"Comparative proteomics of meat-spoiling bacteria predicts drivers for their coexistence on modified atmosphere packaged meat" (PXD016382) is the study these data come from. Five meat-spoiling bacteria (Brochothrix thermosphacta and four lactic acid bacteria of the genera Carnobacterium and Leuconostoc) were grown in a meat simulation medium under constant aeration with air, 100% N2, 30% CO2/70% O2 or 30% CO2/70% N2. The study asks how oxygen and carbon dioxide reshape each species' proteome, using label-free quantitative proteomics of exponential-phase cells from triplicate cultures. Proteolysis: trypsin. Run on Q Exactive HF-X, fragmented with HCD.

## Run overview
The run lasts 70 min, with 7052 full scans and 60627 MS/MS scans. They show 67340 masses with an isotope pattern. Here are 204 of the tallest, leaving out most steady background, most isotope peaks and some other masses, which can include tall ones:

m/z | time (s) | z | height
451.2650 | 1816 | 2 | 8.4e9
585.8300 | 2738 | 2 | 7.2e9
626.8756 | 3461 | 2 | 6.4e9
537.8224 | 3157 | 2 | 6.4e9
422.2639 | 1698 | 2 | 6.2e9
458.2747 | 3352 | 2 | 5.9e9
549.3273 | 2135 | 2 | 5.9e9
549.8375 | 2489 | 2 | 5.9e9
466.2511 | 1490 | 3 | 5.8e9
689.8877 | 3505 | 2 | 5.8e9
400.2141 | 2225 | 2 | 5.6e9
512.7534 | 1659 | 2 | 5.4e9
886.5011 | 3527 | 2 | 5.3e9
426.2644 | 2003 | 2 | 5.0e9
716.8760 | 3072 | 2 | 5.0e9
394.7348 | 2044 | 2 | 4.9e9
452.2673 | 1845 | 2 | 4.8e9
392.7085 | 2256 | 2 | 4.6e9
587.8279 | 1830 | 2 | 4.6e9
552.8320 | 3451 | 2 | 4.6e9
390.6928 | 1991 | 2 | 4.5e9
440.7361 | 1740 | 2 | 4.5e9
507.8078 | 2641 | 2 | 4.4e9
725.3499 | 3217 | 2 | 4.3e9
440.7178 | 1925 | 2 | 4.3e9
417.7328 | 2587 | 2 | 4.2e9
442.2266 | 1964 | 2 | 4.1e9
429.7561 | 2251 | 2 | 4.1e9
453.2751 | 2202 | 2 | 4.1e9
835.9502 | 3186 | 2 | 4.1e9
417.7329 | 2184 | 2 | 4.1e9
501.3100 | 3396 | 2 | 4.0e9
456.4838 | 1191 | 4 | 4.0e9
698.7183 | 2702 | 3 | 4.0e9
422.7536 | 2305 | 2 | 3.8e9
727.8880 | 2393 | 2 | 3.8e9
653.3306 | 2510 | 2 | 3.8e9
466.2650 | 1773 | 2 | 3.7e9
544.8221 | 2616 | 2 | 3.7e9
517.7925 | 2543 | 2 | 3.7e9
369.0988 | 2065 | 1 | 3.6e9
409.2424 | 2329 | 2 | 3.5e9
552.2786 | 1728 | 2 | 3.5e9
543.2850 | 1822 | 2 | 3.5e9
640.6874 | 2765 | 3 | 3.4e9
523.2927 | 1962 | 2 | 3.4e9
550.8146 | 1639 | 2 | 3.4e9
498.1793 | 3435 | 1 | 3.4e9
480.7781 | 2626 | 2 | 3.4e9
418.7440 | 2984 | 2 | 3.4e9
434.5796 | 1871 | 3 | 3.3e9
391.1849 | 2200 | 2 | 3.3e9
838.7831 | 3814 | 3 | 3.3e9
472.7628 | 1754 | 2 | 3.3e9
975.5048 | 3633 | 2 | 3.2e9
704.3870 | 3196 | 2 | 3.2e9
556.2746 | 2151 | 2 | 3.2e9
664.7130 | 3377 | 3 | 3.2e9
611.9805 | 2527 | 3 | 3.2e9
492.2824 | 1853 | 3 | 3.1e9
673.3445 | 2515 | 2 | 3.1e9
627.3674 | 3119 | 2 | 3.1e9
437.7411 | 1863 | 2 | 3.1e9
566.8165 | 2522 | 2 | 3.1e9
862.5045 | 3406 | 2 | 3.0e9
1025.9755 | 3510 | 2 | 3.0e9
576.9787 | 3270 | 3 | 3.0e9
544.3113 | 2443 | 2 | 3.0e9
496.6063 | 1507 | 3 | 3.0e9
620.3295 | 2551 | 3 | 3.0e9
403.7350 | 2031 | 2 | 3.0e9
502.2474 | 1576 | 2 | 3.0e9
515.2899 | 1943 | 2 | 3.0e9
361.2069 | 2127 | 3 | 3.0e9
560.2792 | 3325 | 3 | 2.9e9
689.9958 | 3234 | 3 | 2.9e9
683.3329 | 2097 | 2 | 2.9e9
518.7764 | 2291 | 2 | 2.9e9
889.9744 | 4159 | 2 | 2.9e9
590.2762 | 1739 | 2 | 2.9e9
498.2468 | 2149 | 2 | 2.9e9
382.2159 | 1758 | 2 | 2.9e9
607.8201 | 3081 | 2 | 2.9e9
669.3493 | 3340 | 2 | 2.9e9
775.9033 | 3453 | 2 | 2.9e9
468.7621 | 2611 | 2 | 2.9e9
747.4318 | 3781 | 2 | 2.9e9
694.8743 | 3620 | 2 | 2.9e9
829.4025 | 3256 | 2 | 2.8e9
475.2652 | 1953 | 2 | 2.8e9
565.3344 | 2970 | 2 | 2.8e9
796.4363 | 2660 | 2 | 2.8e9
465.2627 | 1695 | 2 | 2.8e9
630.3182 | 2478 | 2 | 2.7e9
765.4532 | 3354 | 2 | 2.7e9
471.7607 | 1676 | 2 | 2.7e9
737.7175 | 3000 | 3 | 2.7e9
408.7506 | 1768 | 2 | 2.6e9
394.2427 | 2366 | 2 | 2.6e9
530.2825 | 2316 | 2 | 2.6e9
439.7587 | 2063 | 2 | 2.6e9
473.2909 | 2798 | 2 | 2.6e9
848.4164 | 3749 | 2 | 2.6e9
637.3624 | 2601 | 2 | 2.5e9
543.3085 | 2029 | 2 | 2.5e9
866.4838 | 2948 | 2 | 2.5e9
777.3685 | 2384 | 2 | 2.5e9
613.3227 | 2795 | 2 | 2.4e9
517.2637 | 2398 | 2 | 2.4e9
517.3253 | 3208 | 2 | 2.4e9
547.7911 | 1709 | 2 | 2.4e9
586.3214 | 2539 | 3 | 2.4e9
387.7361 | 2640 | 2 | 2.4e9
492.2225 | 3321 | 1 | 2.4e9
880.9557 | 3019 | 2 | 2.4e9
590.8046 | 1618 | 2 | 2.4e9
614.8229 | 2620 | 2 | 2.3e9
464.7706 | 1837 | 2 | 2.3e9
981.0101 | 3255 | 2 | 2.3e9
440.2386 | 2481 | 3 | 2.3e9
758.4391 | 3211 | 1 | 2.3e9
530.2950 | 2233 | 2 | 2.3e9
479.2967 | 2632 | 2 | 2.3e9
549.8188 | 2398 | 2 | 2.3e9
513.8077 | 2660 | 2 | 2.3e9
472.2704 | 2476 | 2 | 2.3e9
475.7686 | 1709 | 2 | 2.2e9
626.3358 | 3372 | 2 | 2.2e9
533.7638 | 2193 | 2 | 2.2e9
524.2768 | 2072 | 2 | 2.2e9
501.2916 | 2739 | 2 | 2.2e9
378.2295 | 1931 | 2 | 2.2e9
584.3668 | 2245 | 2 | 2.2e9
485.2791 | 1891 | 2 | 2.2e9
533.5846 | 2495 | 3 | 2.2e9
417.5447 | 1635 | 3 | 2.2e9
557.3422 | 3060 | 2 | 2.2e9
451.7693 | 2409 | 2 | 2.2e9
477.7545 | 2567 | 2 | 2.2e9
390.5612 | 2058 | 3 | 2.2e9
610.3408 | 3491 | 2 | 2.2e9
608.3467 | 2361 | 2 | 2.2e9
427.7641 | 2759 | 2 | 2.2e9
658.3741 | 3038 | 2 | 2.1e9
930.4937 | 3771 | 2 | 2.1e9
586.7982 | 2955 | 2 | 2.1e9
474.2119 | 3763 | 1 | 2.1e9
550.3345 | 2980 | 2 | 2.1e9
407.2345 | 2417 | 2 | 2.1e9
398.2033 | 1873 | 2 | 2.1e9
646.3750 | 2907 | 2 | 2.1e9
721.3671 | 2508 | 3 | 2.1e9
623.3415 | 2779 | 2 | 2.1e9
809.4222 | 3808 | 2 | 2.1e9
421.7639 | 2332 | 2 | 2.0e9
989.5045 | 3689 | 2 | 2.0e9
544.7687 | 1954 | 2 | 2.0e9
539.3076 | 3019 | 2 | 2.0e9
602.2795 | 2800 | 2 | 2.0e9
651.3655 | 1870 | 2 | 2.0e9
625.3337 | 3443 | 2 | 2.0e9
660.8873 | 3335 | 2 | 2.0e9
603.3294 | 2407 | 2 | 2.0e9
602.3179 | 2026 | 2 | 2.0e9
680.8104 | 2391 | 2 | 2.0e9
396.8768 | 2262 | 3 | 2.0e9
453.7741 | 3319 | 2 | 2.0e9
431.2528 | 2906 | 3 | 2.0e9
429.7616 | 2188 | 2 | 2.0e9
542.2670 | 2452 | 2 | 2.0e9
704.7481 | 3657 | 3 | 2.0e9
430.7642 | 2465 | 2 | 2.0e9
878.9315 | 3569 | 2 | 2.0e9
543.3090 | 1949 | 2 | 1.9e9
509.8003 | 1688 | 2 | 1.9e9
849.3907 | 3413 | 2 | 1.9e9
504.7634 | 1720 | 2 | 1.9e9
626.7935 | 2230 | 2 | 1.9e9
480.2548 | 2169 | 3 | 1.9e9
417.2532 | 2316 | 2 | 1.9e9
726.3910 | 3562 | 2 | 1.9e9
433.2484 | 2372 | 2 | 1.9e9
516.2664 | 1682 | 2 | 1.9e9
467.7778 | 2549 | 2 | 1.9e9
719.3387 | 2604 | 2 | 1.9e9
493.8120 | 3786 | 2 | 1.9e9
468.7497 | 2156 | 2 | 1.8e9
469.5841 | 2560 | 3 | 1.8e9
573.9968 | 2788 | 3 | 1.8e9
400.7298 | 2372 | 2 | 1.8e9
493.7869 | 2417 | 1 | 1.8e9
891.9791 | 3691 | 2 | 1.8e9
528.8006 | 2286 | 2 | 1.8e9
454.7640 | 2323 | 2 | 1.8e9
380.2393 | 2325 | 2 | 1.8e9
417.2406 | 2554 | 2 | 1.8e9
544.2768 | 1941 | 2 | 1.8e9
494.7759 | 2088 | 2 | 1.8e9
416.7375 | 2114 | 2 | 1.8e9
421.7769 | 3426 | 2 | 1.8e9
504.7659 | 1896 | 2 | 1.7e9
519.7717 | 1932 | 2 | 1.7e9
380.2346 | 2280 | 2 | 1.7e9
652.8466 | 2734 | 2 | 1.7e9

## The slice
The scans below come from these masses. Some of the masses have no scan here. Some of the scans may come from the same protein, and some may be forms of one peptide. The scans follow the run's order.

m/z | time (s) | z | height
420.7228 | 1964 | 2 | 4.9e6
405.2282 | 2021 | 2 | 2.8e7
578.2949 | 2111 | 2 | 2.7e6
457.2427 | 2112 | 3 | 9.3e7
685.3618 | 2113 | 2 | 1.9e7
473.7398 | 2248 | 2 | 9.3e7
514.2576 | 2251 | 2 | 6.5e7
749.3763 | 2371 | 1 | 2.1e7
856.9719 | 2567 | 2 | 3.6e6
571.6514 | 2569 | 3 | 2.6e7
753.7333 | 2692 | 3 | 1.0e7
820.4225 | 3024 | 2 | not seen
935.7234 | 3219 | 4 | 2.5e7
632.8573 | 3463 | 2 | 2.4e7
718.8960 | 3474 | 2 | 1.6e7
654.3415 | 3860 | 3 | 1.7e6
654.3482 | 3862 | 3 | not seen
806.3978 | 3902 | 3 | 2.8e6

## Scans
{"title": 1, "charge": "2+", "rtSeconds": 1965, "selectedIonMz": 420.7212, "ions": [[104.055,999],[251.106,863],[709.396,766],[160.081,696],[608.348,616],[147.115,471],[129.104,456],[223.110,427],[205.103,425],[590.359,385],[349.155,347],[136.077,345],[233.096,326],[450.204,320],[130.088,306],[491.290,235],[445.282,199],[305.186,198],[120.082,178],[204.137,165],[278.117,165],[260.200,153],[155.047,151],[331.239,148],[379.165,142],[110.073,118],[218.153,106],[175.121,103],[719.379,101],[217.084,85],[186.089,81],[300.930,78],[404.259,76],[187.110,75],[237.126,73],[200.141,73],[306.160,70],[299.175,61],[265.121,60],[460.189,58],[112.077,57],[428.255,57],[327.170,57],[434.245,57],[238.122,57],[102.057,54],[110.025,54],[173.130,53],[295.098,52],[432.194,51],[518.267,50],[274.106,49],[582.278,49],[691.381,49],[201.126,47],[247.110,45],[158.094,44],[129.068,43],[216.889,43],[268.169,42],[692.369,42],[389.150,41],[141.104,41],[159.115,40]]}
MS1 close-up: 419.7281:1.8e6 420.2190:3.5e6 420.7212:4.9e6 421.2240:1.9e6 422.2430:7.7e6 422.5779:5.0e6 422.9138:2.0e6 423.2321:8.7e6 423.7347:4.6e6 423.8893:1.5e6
Ions assigned: 104.055 Imm-M | 129.104 y1-H2O | 130.088 y1-NH3 | 136.077 Imm-Y | 147.115 y1 | 158.094 int NA-CO | 186.089 int NA | 205.103 a2 | 233.096 b2 | 237.126 int TY-CO | 247.110 int TY-H2O | 260.200 y2 | 265.121 int TY | 278.117 int YN | 299.175 int NAI | 331.239 y3 | 349.155 int YNA | 379.165 int TYN | 428.255 y4-NH3 | 445.282 y4 | 450.204 int TYNA | 608.348 y5 | 691.381 y6-H2O | 692.369 y6-NH3 | 709.396 y6
Rank 1: MTYNAIK - strong, 90%
Source protein: Uncharacterized protein (KII88_03480, A0AB35FY66)

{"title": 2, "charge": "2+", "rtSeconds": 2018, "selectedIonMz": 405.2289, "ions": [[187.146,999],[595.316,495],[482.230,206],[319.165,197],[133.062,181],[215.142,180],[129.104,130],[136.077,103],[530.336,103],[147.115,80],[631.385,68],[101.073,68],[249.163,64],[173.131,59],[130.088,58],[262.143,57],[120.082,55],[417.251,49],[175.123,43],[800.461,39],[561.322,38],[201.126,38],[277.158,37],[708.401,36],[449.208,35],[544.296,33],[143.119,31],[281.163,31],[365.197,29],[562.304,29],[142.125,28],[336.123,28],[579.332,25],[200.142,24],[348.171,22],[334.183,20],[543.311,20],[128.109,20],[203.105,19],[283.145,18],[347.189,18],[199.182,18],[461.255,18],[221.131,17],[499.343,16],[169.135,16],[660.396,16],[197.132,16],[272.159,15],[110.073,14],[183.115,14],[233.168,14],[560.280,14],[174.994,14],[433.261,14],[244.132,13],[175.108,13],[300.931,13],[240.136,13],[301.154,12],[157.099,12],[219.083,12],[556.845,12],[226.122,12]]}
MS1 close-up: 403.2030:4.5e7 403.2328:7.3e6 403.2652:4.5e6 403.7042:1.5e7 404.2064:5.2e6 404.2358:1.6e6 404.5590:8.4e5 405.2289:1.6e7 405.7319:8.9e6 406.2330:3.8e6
Ions assigned: 129.104 y1-H2O | 130.088 y1-NH3 | 136.077 Imm-Y | 147.115 y1 | 187.146 a2 | 197.132 b2-H2O | 215.142 b2 | 244.132 y2-H2O | 249.163 int LY-CO | 262.143 y2 | 277.158 int LY | 301.154 y3-H2O | 319.165 y3 | 336.123 int YGD | 449.208 int LYGD | 482.230 y4 | 595.316 y5 | 708.401 y6
Rank 1: TILYGDK - very strong, 99%
Source protein: Uncharacterized protein (KII88_03480, A0AB35FY66)

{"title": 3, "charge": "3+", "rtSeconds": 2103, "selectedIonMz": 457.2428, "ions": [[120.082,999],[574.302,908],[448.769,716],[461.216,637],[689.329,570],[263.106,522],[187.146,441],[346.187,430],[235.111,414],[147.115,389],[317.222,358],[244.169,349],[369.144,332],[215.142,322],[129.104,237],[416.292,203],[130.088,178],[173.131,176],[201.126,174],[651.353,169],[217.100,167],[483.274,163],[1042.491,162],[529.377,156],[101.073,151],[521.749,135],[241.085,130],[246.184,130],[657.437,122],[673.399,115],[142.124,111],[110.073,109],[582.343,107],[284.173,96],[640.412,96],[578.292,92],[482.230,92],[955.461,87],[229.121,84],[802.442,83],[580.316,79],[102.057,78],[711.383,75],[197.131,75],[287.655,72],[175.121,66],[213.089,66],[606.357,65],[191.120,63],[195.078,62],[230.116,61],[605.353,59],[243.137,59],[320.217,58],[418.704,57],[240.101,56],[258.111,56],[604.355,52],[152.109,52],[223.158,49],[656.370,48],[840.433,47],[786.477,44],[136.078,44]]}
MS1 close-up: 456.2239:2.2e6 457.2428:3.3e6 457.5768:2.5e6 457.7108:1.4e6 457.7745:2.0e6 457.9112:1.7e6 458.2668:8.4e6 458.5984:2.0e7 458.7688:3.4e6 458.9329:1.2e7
Ions assigned: 101.073 Imm-Q | 102.057 Imm-E | 110.073 Imm-H | 129.104 y1-H2O | 130.088 y1-NH3 | 147.115 y1 | 187.146 a2 | 197.131 b2-H2O | 215.142 b2 | 284.173 y2 | 483.274 y4 | 521.749 y9 2+ | 578.292 y10 2+ | 582.343 y5 | 711.383 y6 | 840.433 y7 | 955.461 y8 | 1042.491 y9
Rank 1: LTLSDEEVAQHK - very strong, 99%
Source protein: Uncharacterized protein (KII88_03480, A0AB35FY66)

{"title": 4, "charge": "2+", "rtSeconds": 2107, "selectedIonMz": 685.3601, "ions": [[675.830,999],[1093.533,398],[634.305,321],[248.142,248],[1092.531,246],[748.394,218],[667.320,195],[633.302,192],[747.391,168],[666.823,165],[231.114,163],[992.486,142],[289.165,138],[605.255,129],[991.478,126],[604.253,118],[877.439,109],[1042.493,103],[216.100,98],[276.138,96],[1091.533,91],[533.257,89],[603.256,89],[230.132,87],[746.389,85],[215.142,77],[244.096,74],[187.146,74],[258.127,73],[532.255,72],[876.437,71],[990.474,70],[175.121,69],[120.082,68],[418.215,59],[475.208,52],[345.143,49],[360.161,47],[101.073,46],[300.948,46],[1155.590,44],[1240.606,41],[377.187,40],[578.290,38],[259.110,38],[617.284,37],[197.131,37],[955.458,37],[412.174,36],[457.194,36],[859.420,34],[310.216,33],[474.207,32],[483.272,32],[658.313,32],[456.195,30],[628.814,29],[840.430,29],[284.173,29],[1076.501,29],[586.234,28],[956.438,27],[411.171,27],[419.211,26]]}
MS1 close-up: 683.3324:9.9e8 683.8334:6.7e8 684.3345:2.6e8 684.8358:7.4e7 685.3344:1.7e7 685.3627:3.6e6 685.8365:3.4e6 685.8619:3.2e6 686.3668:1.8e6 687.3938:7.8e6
The same neutral mass as scan 3, in a different charge state and at about the same time. Shared peaks include scan 3's b2, y2, y4, y7, y8, y9 and y10 2+.
Ions assigned: 101.073 Imm-Q | 187.146 a2 | 197.131 b2-H2O | 215.142 b2 | 284.173 y2 | 310.216 b3-H2O | 483.272 y4 | 578.290 y10 2+ | 628.814 y11 2+ | 840.430 y7 | 955.458 y8 | 1042.493 y9
Rank 1: LTLSDEEVAQHK - strong, 90%
Source protein: Uncharacterized protein (KII88_03480, A0AB35FY66)

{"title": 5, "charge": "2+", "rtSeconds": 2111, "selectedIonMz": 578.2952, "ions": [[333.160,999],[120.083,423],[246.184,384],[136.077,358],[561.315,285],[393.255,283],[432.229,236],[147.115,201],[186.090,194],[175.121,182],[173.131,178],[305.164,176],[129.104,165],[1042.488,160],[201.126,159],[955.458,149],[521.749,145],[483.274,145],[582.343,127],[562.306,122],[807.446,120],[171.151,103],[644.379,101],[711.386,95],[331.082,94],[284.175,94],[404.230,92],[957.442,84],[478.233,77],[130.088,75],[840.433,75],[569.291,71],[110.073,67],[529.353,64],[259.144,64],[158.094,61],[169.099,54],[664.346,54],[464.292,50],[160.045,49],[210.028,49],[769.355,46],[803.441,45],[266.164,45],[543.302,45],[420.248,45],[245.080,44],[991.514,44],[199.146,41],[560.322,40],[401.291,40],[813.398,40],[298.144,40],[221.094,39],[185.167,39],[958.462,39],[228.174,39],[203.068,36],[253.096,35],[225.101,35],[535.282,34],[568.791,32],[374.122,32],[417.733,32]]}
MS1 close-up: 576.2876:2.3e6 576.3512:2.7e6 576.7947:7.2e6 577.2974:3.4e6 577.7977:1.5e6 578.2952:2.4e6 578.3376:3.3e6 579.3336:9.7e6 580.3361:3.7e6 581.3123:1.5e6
Against scan 4, the neutral mass is about 214.13 Da lighter. The two peak together, so the shorter may have broken off the longer in the ion source. Shared peaks include that scan's y2, y4, y7, y8 and y9. Moved by the same mass, divided by the ion's charge: scan 4's y11 2+ to 521.749 (y9 2+ here).
Ions assigned: 110.073 Imm-H | 129.104 y1-H2O | 130.088 y1-NH3 | 147.115 y1 | 173.131 a2 | 201.126 b2 | 266.164 y2-H2O | 284.175 y2 | 298.144 b3-H2O | 374.122 int DEE | 478.233 y8 2+ | 483.274 y4 | 521.749 y9 2+ | 569.291 parent-H2O 2+ | 582.343 y5 | 711.386 y6 | 840.433 y7 | 955.458 y8 | 1042.488 y9
Rank 1: LSDEEVAQHK - very strong, 99%
Source protein: Uncharacterized protein (KII88_03480, A0AB35FY66)

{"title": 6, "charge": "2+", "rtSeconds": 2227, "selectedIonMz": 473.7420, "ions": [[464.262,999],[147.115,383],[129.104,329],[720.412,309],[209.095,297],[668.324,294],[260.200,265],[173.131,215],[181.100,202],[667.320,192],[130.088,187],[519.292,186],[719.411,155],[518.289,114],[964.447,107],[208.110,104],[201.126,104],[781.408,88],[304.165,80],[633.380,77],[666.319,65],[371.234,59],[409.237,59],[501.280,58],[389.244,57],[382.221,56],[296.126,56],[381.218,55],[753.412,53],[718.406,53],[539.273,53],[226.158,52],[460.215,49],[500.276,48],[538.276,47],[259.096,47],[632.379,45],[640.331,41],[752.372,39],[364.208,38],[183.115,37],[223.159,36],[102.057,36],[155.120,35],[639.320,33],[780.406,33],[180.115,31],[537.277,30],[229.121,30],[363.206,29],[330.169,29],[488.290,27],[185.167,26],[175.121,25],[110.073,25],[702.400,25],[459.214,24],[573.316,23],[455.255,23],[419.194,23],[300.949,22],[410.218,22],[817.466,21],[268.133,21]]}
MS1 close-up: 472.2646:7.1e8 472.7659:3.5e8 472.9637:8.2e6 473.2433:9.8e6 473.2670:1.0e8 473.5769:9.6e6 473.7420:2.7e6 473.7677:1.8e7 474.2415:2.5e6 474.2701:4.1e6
Ions assigned: no ion series assigned
Rank 1: unidentified

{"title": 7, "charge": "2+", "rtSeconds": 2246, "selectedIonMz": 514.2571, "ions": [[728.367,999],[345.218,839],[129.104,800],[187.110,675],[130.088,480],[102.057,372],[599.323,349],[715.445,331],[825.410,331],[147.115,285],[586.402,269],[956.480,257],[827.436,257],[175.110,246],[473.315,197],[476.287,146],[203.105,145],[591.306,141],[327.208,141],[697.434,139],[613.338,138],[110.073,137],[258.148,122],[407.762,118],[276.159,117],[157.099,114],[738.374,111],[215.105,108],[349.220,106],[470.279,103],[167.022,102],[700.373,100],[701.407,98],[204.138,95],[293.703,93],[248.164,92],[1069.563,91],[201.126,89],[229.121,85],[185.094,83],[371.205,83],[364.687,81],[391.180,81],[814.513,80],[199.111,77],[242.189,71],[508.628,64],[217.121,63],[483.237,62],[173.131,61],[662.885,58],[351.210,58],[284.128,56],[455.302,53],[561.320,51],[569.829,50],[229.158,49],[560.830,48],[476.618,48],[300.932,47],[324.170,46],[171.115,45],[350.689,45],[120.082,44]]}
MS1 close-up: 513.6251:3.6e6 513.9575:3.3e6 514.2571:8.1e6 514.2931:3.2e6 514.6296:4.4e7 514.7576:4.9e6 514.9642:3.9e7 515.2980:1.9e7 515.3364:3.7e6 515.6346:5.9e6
Ions assigned: 102.057 Imm-E | 120.082 Imm-F | 129.104 y1-H2O | 130.088 y1-NH3 | 147.115 y1 | 175.110 a2 | 185.094 b2-H2O | 203.105 b2 | 258.148 y2-H2O | 276.159 y2 | 591.306 y5 | 738.374 y6 | 825.410 y7
Rank 1: TTSFSIDEK - very strong, 99%
Source protein: Uncharacterized protein (KII88_03480, A0AB35FY66)
Probable second peptide in the scan: DVRVEEVELKPTK, 3+, precursor 514.63. Ions: 215.105 b2 | 248.164 y2 | 345.218 y3 | 470.279 b4 | 473.315 y4 | 586.402 y5 | 599.323 b5 | 715.445 y6 | 728.367 b6 | 814.513 y7 | 827.436 b7 | 956.480 b8 | 1069.563 b9

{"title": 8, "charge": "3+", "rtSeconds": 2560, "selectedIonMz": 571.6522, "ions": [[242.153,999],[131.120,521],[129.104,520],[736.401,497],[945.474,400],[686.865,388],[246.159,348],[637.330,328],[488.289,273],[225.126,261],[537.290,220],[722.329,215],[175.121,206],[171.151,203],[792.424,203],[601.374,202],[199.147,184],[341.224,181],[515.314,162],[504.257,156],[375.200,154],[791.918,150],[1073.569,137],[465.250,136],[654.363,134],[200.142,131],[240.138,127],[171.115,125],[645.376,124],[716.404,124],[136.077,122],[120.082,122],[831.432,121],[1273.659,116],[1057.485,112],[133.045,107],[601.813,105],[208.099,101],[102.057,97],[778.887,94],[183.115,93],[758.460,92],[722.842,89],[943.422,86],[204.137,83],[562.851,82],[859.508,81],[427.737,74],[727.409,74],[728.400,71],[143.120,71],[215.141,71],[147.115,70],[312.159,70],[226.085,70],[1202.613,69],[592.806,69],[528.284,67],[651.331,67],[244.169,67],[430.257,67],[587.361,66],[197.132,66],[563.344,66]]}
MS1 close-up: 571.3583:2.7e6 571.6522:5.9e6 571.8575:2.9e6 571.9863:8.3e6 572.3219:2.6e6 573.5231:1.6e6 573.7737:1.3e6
Ions assigned: 102.057 Imm-E | 143.120 int VA-CO | 171.115 int VA | 171.151 int VV-CO | 175.121 y1 | 199.147 int VV | 225.126 b2-NH3 | 242.153 b2 | 246.159 y2 | 341.224 b3 | 375.200 y3 | 488.289 y4 | 528.284 y9-H2O 2+ | 537.290 y9 2+ | 592.806 y10-H2O 2+ | 601.374 y5 | 601.813 y10 2+ | 637.330 y11 2+ | 686.865 y12 2+ | 716.404 y6 | 736.401 y13 2+ | 791.918 y14-NH3 2+ | 792.424 y14-NH3 2+ isotope | 831.432 y7 | 945.474 y8 | 1073.569 y9 | 1202.613 y10 | 1273.659 y11
Rank 1: LQVVAEKNDDILEAR - very strong, 99%
Source protein: Class Ib ribonucleoside-diphosphate reductase assembly flavoprotein NrdI (KII88_06390, A0AB35G0D8)

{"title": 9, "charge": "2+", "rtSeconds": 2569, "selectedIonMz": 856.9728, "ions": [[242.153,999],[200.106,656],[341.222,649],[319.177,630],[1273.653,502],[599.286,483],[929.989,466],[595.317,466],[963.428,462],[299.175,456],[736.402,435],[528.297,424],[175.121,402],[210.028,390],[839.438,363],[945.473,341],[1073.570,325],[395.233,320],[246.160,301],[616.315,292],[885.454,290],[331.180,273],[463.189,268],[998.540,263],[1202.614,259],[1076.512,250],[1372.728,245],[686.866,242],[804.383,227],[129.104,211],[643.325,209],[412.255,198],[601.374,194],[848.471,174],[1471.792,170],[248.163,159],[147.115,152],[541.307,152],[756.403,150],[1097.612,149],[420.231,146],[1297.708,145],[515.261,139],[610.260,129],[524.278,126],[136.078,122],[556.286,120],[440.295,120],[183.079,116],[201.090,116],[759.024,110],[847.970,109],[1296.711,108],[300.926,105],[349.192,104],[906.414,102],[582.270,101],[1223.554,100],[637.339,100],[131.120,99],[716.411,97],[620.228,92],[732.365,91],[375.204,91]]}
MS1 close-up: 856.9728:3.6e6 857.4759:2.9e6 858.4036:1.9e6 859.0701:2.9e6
Same neutral mass as scan 8, in a different charge state and at about the same time. Recurring here: that scan's y5, y6, y8, y9, y10, y11, y12 2+ and y13 2+.
Ions assigned: 175.121 y1 | 242.153 b2 | 246.160 y2 | 341.222 b3 | 375.204 y3 | 440.295 b4 | 601.374 y5 | 686.866 y12 2+ | 716.411 y6 | 736.402 y13 2+ | 847.970 parent-H2O 2+ | 848.471 parent-H2O 2+ isotope | 945.473 y8 | 1073.570 y9 | 1202.614 y10 | 1273.653 y11 | 1372.728 y12 | 1471.792 y13
Rank 1: LQVVAEKNDDILEAR - very strong, 99%
Source protein: Class Ib ribonucleoside-diphosphate reductase assembly flavoprotein NrdI (KII88_06390, A0AB35G0D8)

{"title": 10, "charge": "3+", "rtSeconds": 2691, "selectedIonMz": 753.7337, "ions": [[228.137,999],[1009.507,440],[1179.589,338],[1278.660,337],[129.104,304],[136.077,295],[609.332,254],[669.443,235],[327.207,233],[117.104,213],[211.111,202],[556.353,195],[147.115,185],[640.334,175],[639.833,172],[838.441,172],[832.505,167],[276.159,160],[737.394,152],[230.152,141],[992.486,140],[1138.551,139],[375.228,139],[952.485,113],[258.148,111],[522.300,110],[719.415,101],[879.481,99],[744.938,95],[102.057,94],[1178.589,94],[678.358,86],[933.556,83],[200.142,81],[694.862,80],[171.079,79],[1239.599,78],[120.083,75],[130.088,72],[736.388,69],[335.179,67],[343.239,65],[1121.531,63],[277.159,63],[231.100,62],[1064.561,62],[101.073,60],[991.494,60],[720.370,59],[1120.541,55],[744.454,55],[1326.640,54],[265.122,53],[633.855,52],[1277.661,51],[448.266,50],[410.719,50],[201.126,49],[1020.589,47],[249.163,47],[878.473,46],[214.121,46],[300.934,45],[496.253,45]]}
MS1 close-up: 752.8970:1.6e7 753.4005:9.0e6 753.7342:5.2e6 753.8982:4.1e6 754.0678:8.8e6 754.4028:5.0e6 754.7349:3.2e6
Ions assigned: 101.073 Imm-Q | 102.057 Imm-E | 120.083 Imm-F | 129.104 y1-H2O | 130.088 y1-NH3 | 136.077 Imm-Y | 147.115 y1 | 200.142 int IN-CO | 214.121 int NV | 228.137 int IN | 230.152 b2 | 231.100 int TE | 249.163 int LY-CO | 258.148 y2-H2O | 265.122 int YT | 276.159 y2 | 277.159 int LY | 327.207 int INV | 343.239 b3 | 375.228 y3 | 410.719 y7-H2O 2+ | 496.253 y9-H2O 2+ | 522.300 y4 | 556.353 b5 | 609.332 y5 | 669.443 b6 | 720.370 y6-NH3 | 737.394 y6 | 832.505 b7 | 838.441 y7 | 933.556 b8 | 952.485 y8 | 991.494 y9-H2O | 992.486 y9-NH3 | 1009.507 y9 | 1020.589 b9 | 1120.541 y10-H2O | 1121.531 y10-NH3 | 1138.551 y10 | 1239.599 y11 | 1326.640 y12
Rank 1: TKINVLYTSTEGNTQSFVEK - very strong, 99%
Source protein: Class Ib ribonucleoside-diphosphate reductase assembly flavoprotein NrdI (KII88_06390, A0AB35G0D8)

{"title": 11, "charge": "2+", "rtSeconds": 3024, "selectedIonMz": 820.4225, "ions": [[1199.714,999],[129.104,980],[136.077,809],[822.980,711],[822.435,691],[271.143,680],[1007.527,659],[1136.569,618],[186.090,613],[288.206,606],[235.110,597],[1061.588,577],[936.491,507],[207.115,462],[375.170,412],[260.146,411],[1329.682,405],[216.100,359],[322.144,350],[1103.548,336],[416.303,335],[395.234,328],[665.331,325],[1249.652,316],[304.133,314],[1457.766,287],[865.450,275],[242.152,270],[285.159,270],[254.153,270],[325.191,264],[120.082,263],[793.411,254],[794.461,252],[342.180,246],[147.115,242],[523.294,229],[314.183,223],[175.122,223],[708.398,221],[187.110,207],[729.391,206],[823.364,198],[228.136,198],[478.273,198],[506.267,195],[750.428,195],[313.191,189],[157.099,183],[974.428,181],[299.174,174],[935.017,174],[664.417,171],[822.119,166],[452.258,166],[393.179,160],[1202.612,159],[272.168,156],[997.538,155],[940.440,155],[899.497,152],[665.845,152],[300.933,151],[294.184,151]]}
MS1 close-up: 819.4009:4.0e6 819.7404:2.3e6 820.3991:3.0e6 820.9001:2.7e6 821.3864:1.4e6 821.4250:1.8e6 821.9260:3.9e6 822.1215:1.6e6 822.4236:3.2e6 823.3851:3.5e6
Ions assigned: no ion series assigned
Rank 1: no reliable match

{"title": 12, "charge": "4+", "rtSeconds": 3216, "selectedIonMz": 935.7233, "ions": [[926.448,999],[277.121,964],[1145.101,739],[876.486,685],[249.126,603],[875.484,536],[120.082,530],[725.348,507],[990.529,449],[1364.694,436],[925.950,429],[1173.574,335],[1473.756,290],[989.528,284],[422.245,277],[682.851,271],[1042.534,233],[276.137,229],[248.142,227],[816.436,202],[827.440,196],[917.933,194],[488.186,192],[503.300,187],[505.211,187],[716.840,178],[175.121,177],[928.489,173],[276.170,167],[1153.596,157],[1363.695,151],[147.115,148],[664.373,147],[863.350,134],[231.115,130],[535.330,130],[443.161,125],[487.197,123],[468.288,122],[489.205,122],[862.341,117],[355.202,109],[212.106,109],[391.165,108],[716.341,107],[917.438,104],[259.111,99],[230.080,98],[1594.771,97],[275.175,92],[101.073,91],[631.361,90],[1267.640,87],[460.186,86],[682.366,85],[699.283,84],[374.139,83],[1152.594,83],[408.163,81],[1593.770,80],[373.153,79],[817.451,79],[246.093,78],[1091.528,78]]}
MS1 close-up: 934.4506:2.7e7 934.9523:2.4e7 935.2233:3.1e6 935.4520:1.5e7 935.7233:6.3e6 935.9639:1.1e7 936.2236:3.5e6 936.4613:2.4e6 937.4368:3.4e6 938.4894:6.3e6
Ions assigned: no ion series assigned
Rank 1: no confident match

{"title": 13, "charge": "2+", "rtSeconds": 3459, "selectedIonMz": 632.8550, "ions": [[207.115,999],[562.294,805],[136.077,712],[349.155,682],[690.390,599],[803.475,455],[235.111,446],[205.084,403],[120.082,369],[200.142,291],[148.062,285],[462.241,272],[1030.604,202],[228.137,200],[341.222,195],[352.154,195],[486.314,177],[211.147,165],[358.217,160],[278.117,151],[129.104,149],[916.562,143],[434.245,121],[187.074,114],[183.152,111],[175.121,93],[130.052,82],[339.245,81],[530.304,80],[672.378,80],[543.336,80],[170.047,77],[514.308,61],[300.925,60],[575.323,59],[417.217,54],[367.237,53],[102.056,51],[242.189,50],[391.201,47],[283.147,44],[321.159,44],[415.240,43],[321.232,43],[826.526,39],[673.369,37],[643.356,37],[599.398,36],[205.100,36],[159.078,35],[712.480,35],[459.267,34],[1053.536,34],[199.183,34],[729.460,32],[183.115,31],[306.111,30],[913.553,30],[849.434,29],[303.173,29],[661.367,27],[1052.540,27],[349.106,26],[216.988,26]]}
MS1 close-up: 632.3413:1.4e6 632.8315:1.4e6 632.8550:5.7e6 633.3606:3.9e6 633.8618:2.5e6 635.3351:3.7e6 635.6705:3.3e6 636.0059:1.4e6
Ions assigned: 102.056 Imm-E | 120.082 Imm-F | 130.052 y1-H2O | 136.077 Imm-Y | 148.062 y1 | 183.152 int PL-CO | 187.074 y2-H2O | 200.142 int NL-CO | 205.084 y2 | 205.100 int FG | 207.115 a2 | 211.147 int PL | 228.137 int NL | 235.111 b2 | 242.189 int IK | 278.117 int YN | 321.159 a3 | 339.245 int IKP | 341.222 int NLI | 349.155 b3 | 352.154 y3 | 358.217 int PLF | 391.201 int YNL | 415.240 int PLFG | 434.245 a4 | 462.241 b4 | 486.314 int KPLF | 562.294 y5 | 575.323 b5 | 672.378 y6-H2O | 673.369 y6-NH3 | 690.390 y6 | 803.475 y7 | 913.553 b8 | 916.562 y8 | 1030.604 y9
Rank 1: AYNLIKPLFGE - strong, 90%
Source protein: Class Ib ribonucleoside-diphosphate reductase assembly flavoprotein NrdI (KII88_06390, A0AB35G0D8)

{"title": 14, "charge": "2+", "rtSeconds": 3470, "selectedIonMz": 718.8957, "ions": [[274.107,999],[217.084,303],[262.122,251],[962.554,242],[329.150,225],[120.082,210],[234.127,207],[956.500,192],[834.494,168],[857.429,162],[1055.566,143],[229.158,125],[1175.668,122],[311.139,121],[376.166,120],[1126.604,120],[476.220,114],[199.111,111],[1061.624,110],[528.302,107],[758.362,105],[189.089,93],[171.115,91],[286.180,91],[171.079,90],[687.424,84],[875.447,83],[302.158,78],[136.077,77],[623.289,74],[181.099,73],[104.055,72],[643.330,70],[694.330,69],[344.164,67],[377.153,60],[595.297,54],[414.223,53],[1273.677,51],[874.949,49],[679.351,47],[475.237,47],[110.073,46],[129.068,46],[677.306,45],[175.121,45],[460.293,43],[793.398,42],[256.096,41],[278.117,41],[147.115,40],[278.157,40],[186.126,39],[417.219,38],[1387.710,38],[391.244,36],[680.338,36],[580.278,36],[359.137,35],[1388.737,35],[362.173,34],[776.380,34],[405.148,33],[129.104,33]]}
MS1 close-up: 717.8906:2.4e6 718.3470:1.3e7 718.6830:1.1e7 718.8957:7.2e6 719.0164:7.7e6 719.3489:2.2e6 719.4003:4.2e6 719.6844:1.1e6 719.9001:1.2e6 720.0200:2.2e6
Ions assigned: 120.082 Imm-F | 175.121 y1 | 234.127 a2 | 262.122 b2 | 286.180 int LTA | 359.137 b3-NH3 | 376.166 b3 | 460.293 y4 | 475.237 b4 | 687.424 y6 | 834.494 y7 | 962.554 y8 | 1061.624 y9 | 1175.668 y10
Rank 1: NFNVQFNLTALR - very strong, 99%
Source protein: Class Ib ribonucleoside-diphosphate reductase assembly flavoprotein NrdI (KII88_06390, A0AB35G0D8)

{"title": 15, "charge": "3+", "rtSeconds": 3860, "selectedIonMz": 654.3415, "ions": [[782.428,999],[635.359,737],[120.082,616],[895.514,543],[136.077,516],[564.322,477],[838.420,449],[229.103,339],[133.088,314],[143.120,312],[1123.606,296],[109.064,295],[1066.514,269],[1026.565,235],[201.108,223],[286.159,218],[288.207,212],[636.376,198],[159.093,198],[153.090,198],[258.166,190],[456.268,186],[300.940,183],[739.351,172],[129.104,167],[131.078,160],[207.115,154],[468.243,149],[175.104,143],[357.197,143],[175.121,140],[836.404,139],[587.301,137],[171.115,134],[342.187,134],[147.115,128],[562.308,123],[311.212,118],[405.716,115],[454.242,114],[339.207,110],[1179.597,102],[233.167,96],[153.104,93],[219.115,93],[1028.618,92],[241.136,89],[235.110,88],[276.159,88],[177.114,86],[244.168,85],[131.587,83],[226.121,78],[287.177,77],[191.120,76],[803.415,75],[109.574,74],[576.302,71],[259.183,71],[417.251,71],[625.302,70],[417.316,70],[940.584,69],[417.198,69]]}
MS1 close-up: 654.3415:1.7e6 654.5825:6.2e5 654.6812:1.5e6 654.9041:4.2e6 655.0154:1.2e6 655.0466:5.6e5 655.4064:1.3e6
Ions assigned: 120.082 Imm-F | 136.077 Imm-Y | 175.121 y1 | 191.120 int FA-CO | 201.108 int PM-CO | 207.115 a2 | 219.115 int FA | 229.103 int PM | 235.110 b2 | 288.207 y2 | 342.187 int PML | 417.251 y3 | 468.243 b8 2+ | 562.308 y9 2+ | 564.322 y4 | 625.302 b5 | 635.359 y5 | 739.351 b6 | 782.428 y6 | 838.420 b7 | 895.514 y7 | 1026.565 y8 | 1066.514 b9 | 1123.606 y9 | 1179.597 b10
Rank 1: YADKFNVPMLFAFELR - strong, 90%
Source protein: Class Ib ribonucleoside-diphosphate reductase assembly flavoprotein NrdI (KII88_06390, A0AB35G0D8)

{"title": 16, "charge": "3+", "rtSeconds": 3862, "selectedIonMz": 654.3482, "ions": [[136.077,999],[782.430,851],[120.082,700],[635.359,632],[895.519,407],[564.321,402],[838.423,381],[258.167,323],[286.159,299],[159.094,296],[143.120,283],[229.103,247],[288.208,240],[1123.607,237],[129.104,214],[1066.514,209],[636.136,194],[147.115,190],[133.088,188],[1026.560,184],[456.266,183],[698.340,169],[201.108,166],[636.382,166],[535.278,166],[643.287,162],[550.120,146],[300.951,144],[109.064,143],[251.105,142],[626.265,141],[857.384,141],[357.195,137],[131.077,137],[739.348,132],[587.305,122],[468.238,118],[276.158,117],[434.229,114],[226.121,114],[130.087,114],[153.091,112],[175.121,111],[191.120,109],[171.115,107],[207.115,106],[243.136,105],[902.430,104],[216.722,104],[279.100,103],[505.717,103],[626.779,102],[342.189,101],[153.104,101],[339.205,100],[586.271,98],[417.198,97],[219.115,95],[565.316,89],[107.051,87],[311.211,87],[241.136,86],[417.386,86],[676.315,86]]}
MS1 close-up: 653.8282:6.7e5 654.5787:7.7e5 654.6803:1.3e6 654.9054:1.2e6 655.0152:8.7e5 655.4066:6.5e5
The same precursor as scan 15 and at about the same time. The peaks in common include scan 15's y1, y2, y4, y5, y6, y7, y8 and y9.
Ions assigned: 120.082 Imm-F | 136.077 Imm-Y | 175.121 y1 | 191.120 int FA-CO | 201.108 int PM-CO | 207.115 a2 | 219.115 int FA | 229.103 int PM | 243.136 int EL | 288.208 y2 | 342.189 int PML | 468.238 b8 2+ | 564.321 y4 | 635.359 y5 | 739.348 b6 | 782.430 y6 | 838.423 b7 | 895.519 y7 | 1026.560 y8 | 1066.514 b9 | 1123.607 y9
Rank 1: YADKFNVPMLFAFELR - very strong, 99%
Source protein: Class Ib ribonucleoside-diphosphate reductase assembly flavoprotein NrdI (KII88_06390, A0AB35G0D8)

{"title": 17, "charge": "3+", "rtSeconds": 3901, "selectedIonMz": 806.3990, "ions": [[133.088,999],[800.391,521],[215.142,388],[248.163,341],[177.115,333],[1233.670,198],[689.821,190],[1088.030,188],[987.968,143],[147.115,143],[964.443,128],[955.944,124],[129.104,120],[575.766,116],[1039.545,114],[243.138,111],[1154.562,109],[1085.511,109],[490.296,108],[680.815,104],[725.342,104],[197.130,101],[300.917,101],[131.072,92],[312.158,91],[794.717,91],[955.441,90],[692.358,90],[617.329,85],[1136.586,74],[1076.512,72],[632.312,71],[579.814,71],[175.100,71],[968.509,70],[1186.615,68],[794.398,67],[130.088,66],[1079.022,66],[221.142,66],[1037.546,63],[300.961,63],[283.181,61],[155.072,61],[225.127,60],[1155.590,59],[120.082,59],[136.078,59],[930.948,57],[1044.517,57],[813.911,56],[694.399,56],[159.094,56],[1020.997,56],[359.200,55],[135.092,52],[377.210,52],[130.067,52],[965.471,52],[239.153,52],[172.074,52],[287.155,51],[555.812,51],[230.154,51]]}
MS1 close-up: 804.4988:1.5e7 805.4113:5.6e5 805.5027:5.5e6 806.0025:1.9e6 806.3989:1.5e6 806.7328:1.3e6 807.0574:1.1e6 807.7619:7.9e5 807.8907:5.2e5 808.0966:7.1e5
Ions assigned: no ion series assigned
Rank 1: none found

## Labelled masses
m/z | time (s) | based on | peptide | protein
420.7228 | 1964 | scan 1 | MTYNAIK | Uncharacterized protein (A0AB35FY66)
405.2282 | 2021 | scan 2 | TILYGDK | Uncharacterized protein (A0AB35FY66)
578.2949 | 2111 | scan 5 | LSDEEVAQHK | Uncharacterized protein (A0AB35FY66)
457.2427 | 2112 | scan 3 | LTLSDEEVAQHK | Uncharacterized protein (A0AB35FY66)
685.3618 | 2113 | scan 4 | LTLSDEEVAQHK | Uncharacterized protein (A0AB35FY66)
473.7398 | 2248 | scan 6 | unassigned | -
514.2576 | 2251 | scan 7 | TTSFSIDEK | Uncharacterized protein (A0AB35FY66)
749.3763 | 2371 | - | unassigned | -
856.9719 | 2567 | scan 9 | LQVVAEKNDDILEAR | Class Ib ribonucleoside-diphosphate reductase assembly flavoprotein NrdI (A0AB35G0D8)
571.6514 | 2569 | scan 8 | LQVVAEKNDDILEAR | Class Ib ribonucleoside-diphosphate reductase assembly flavoprotein NrdI (A0AB35G0D8)
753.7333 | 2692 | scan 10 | TKINVLYTSTEGNTQSFVEK | Class Ib ribonucleoside-diphosphate reductase assembly flavoprotein NrdI (A0AB35G0D8)
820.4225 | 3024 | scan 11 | unassigned | -
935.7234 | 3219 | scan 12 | unassigned | -
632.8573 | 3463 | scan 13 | AYNLIKPLFGE | Class Ib ribonucleoside-diphosphate reductase assembly flavoprotein NrdI (A0AB35G0D8)
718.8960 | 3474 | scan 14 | NFNVQFNLTALR | Class Ib ribonucleoside-diphosphate reductase assembly flavoprotein NrdI (A0AB35G0D8)
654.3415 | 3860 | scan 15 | YADKFNVPMLFAFELR | Class Ib ribonucleoside-diphosphate reductase assembly flavoprotein NrdI (A0AB35G0D8)
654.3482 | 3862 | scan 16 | YADKFNVPMLFAFELR | Class Ib ribonucleoside-diphosphate reductase assembly flavoprotein NrdI (A0AB35G0D8)
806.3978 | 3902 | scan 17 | unassigned | -

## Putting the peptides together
- Scans 1, 2, 3, 4, 5 and 7: 5 peptides of Uncharacterized protein (KII88_03480, A0AB35FY66). These scans cover residues 1-7, 18-24 and 53-73 of its 94 residues.
- Scans 8, 9, 10, 13, 14, 15 and 16: 5 peptides of Class Ib ribonucleoside-diphosphate reductase assembly flavoprotein NrdI (KII88_06390, A0AB35G0D8). These scans cover residues 2-36, 100-127 and 136-146 of its 146 residues.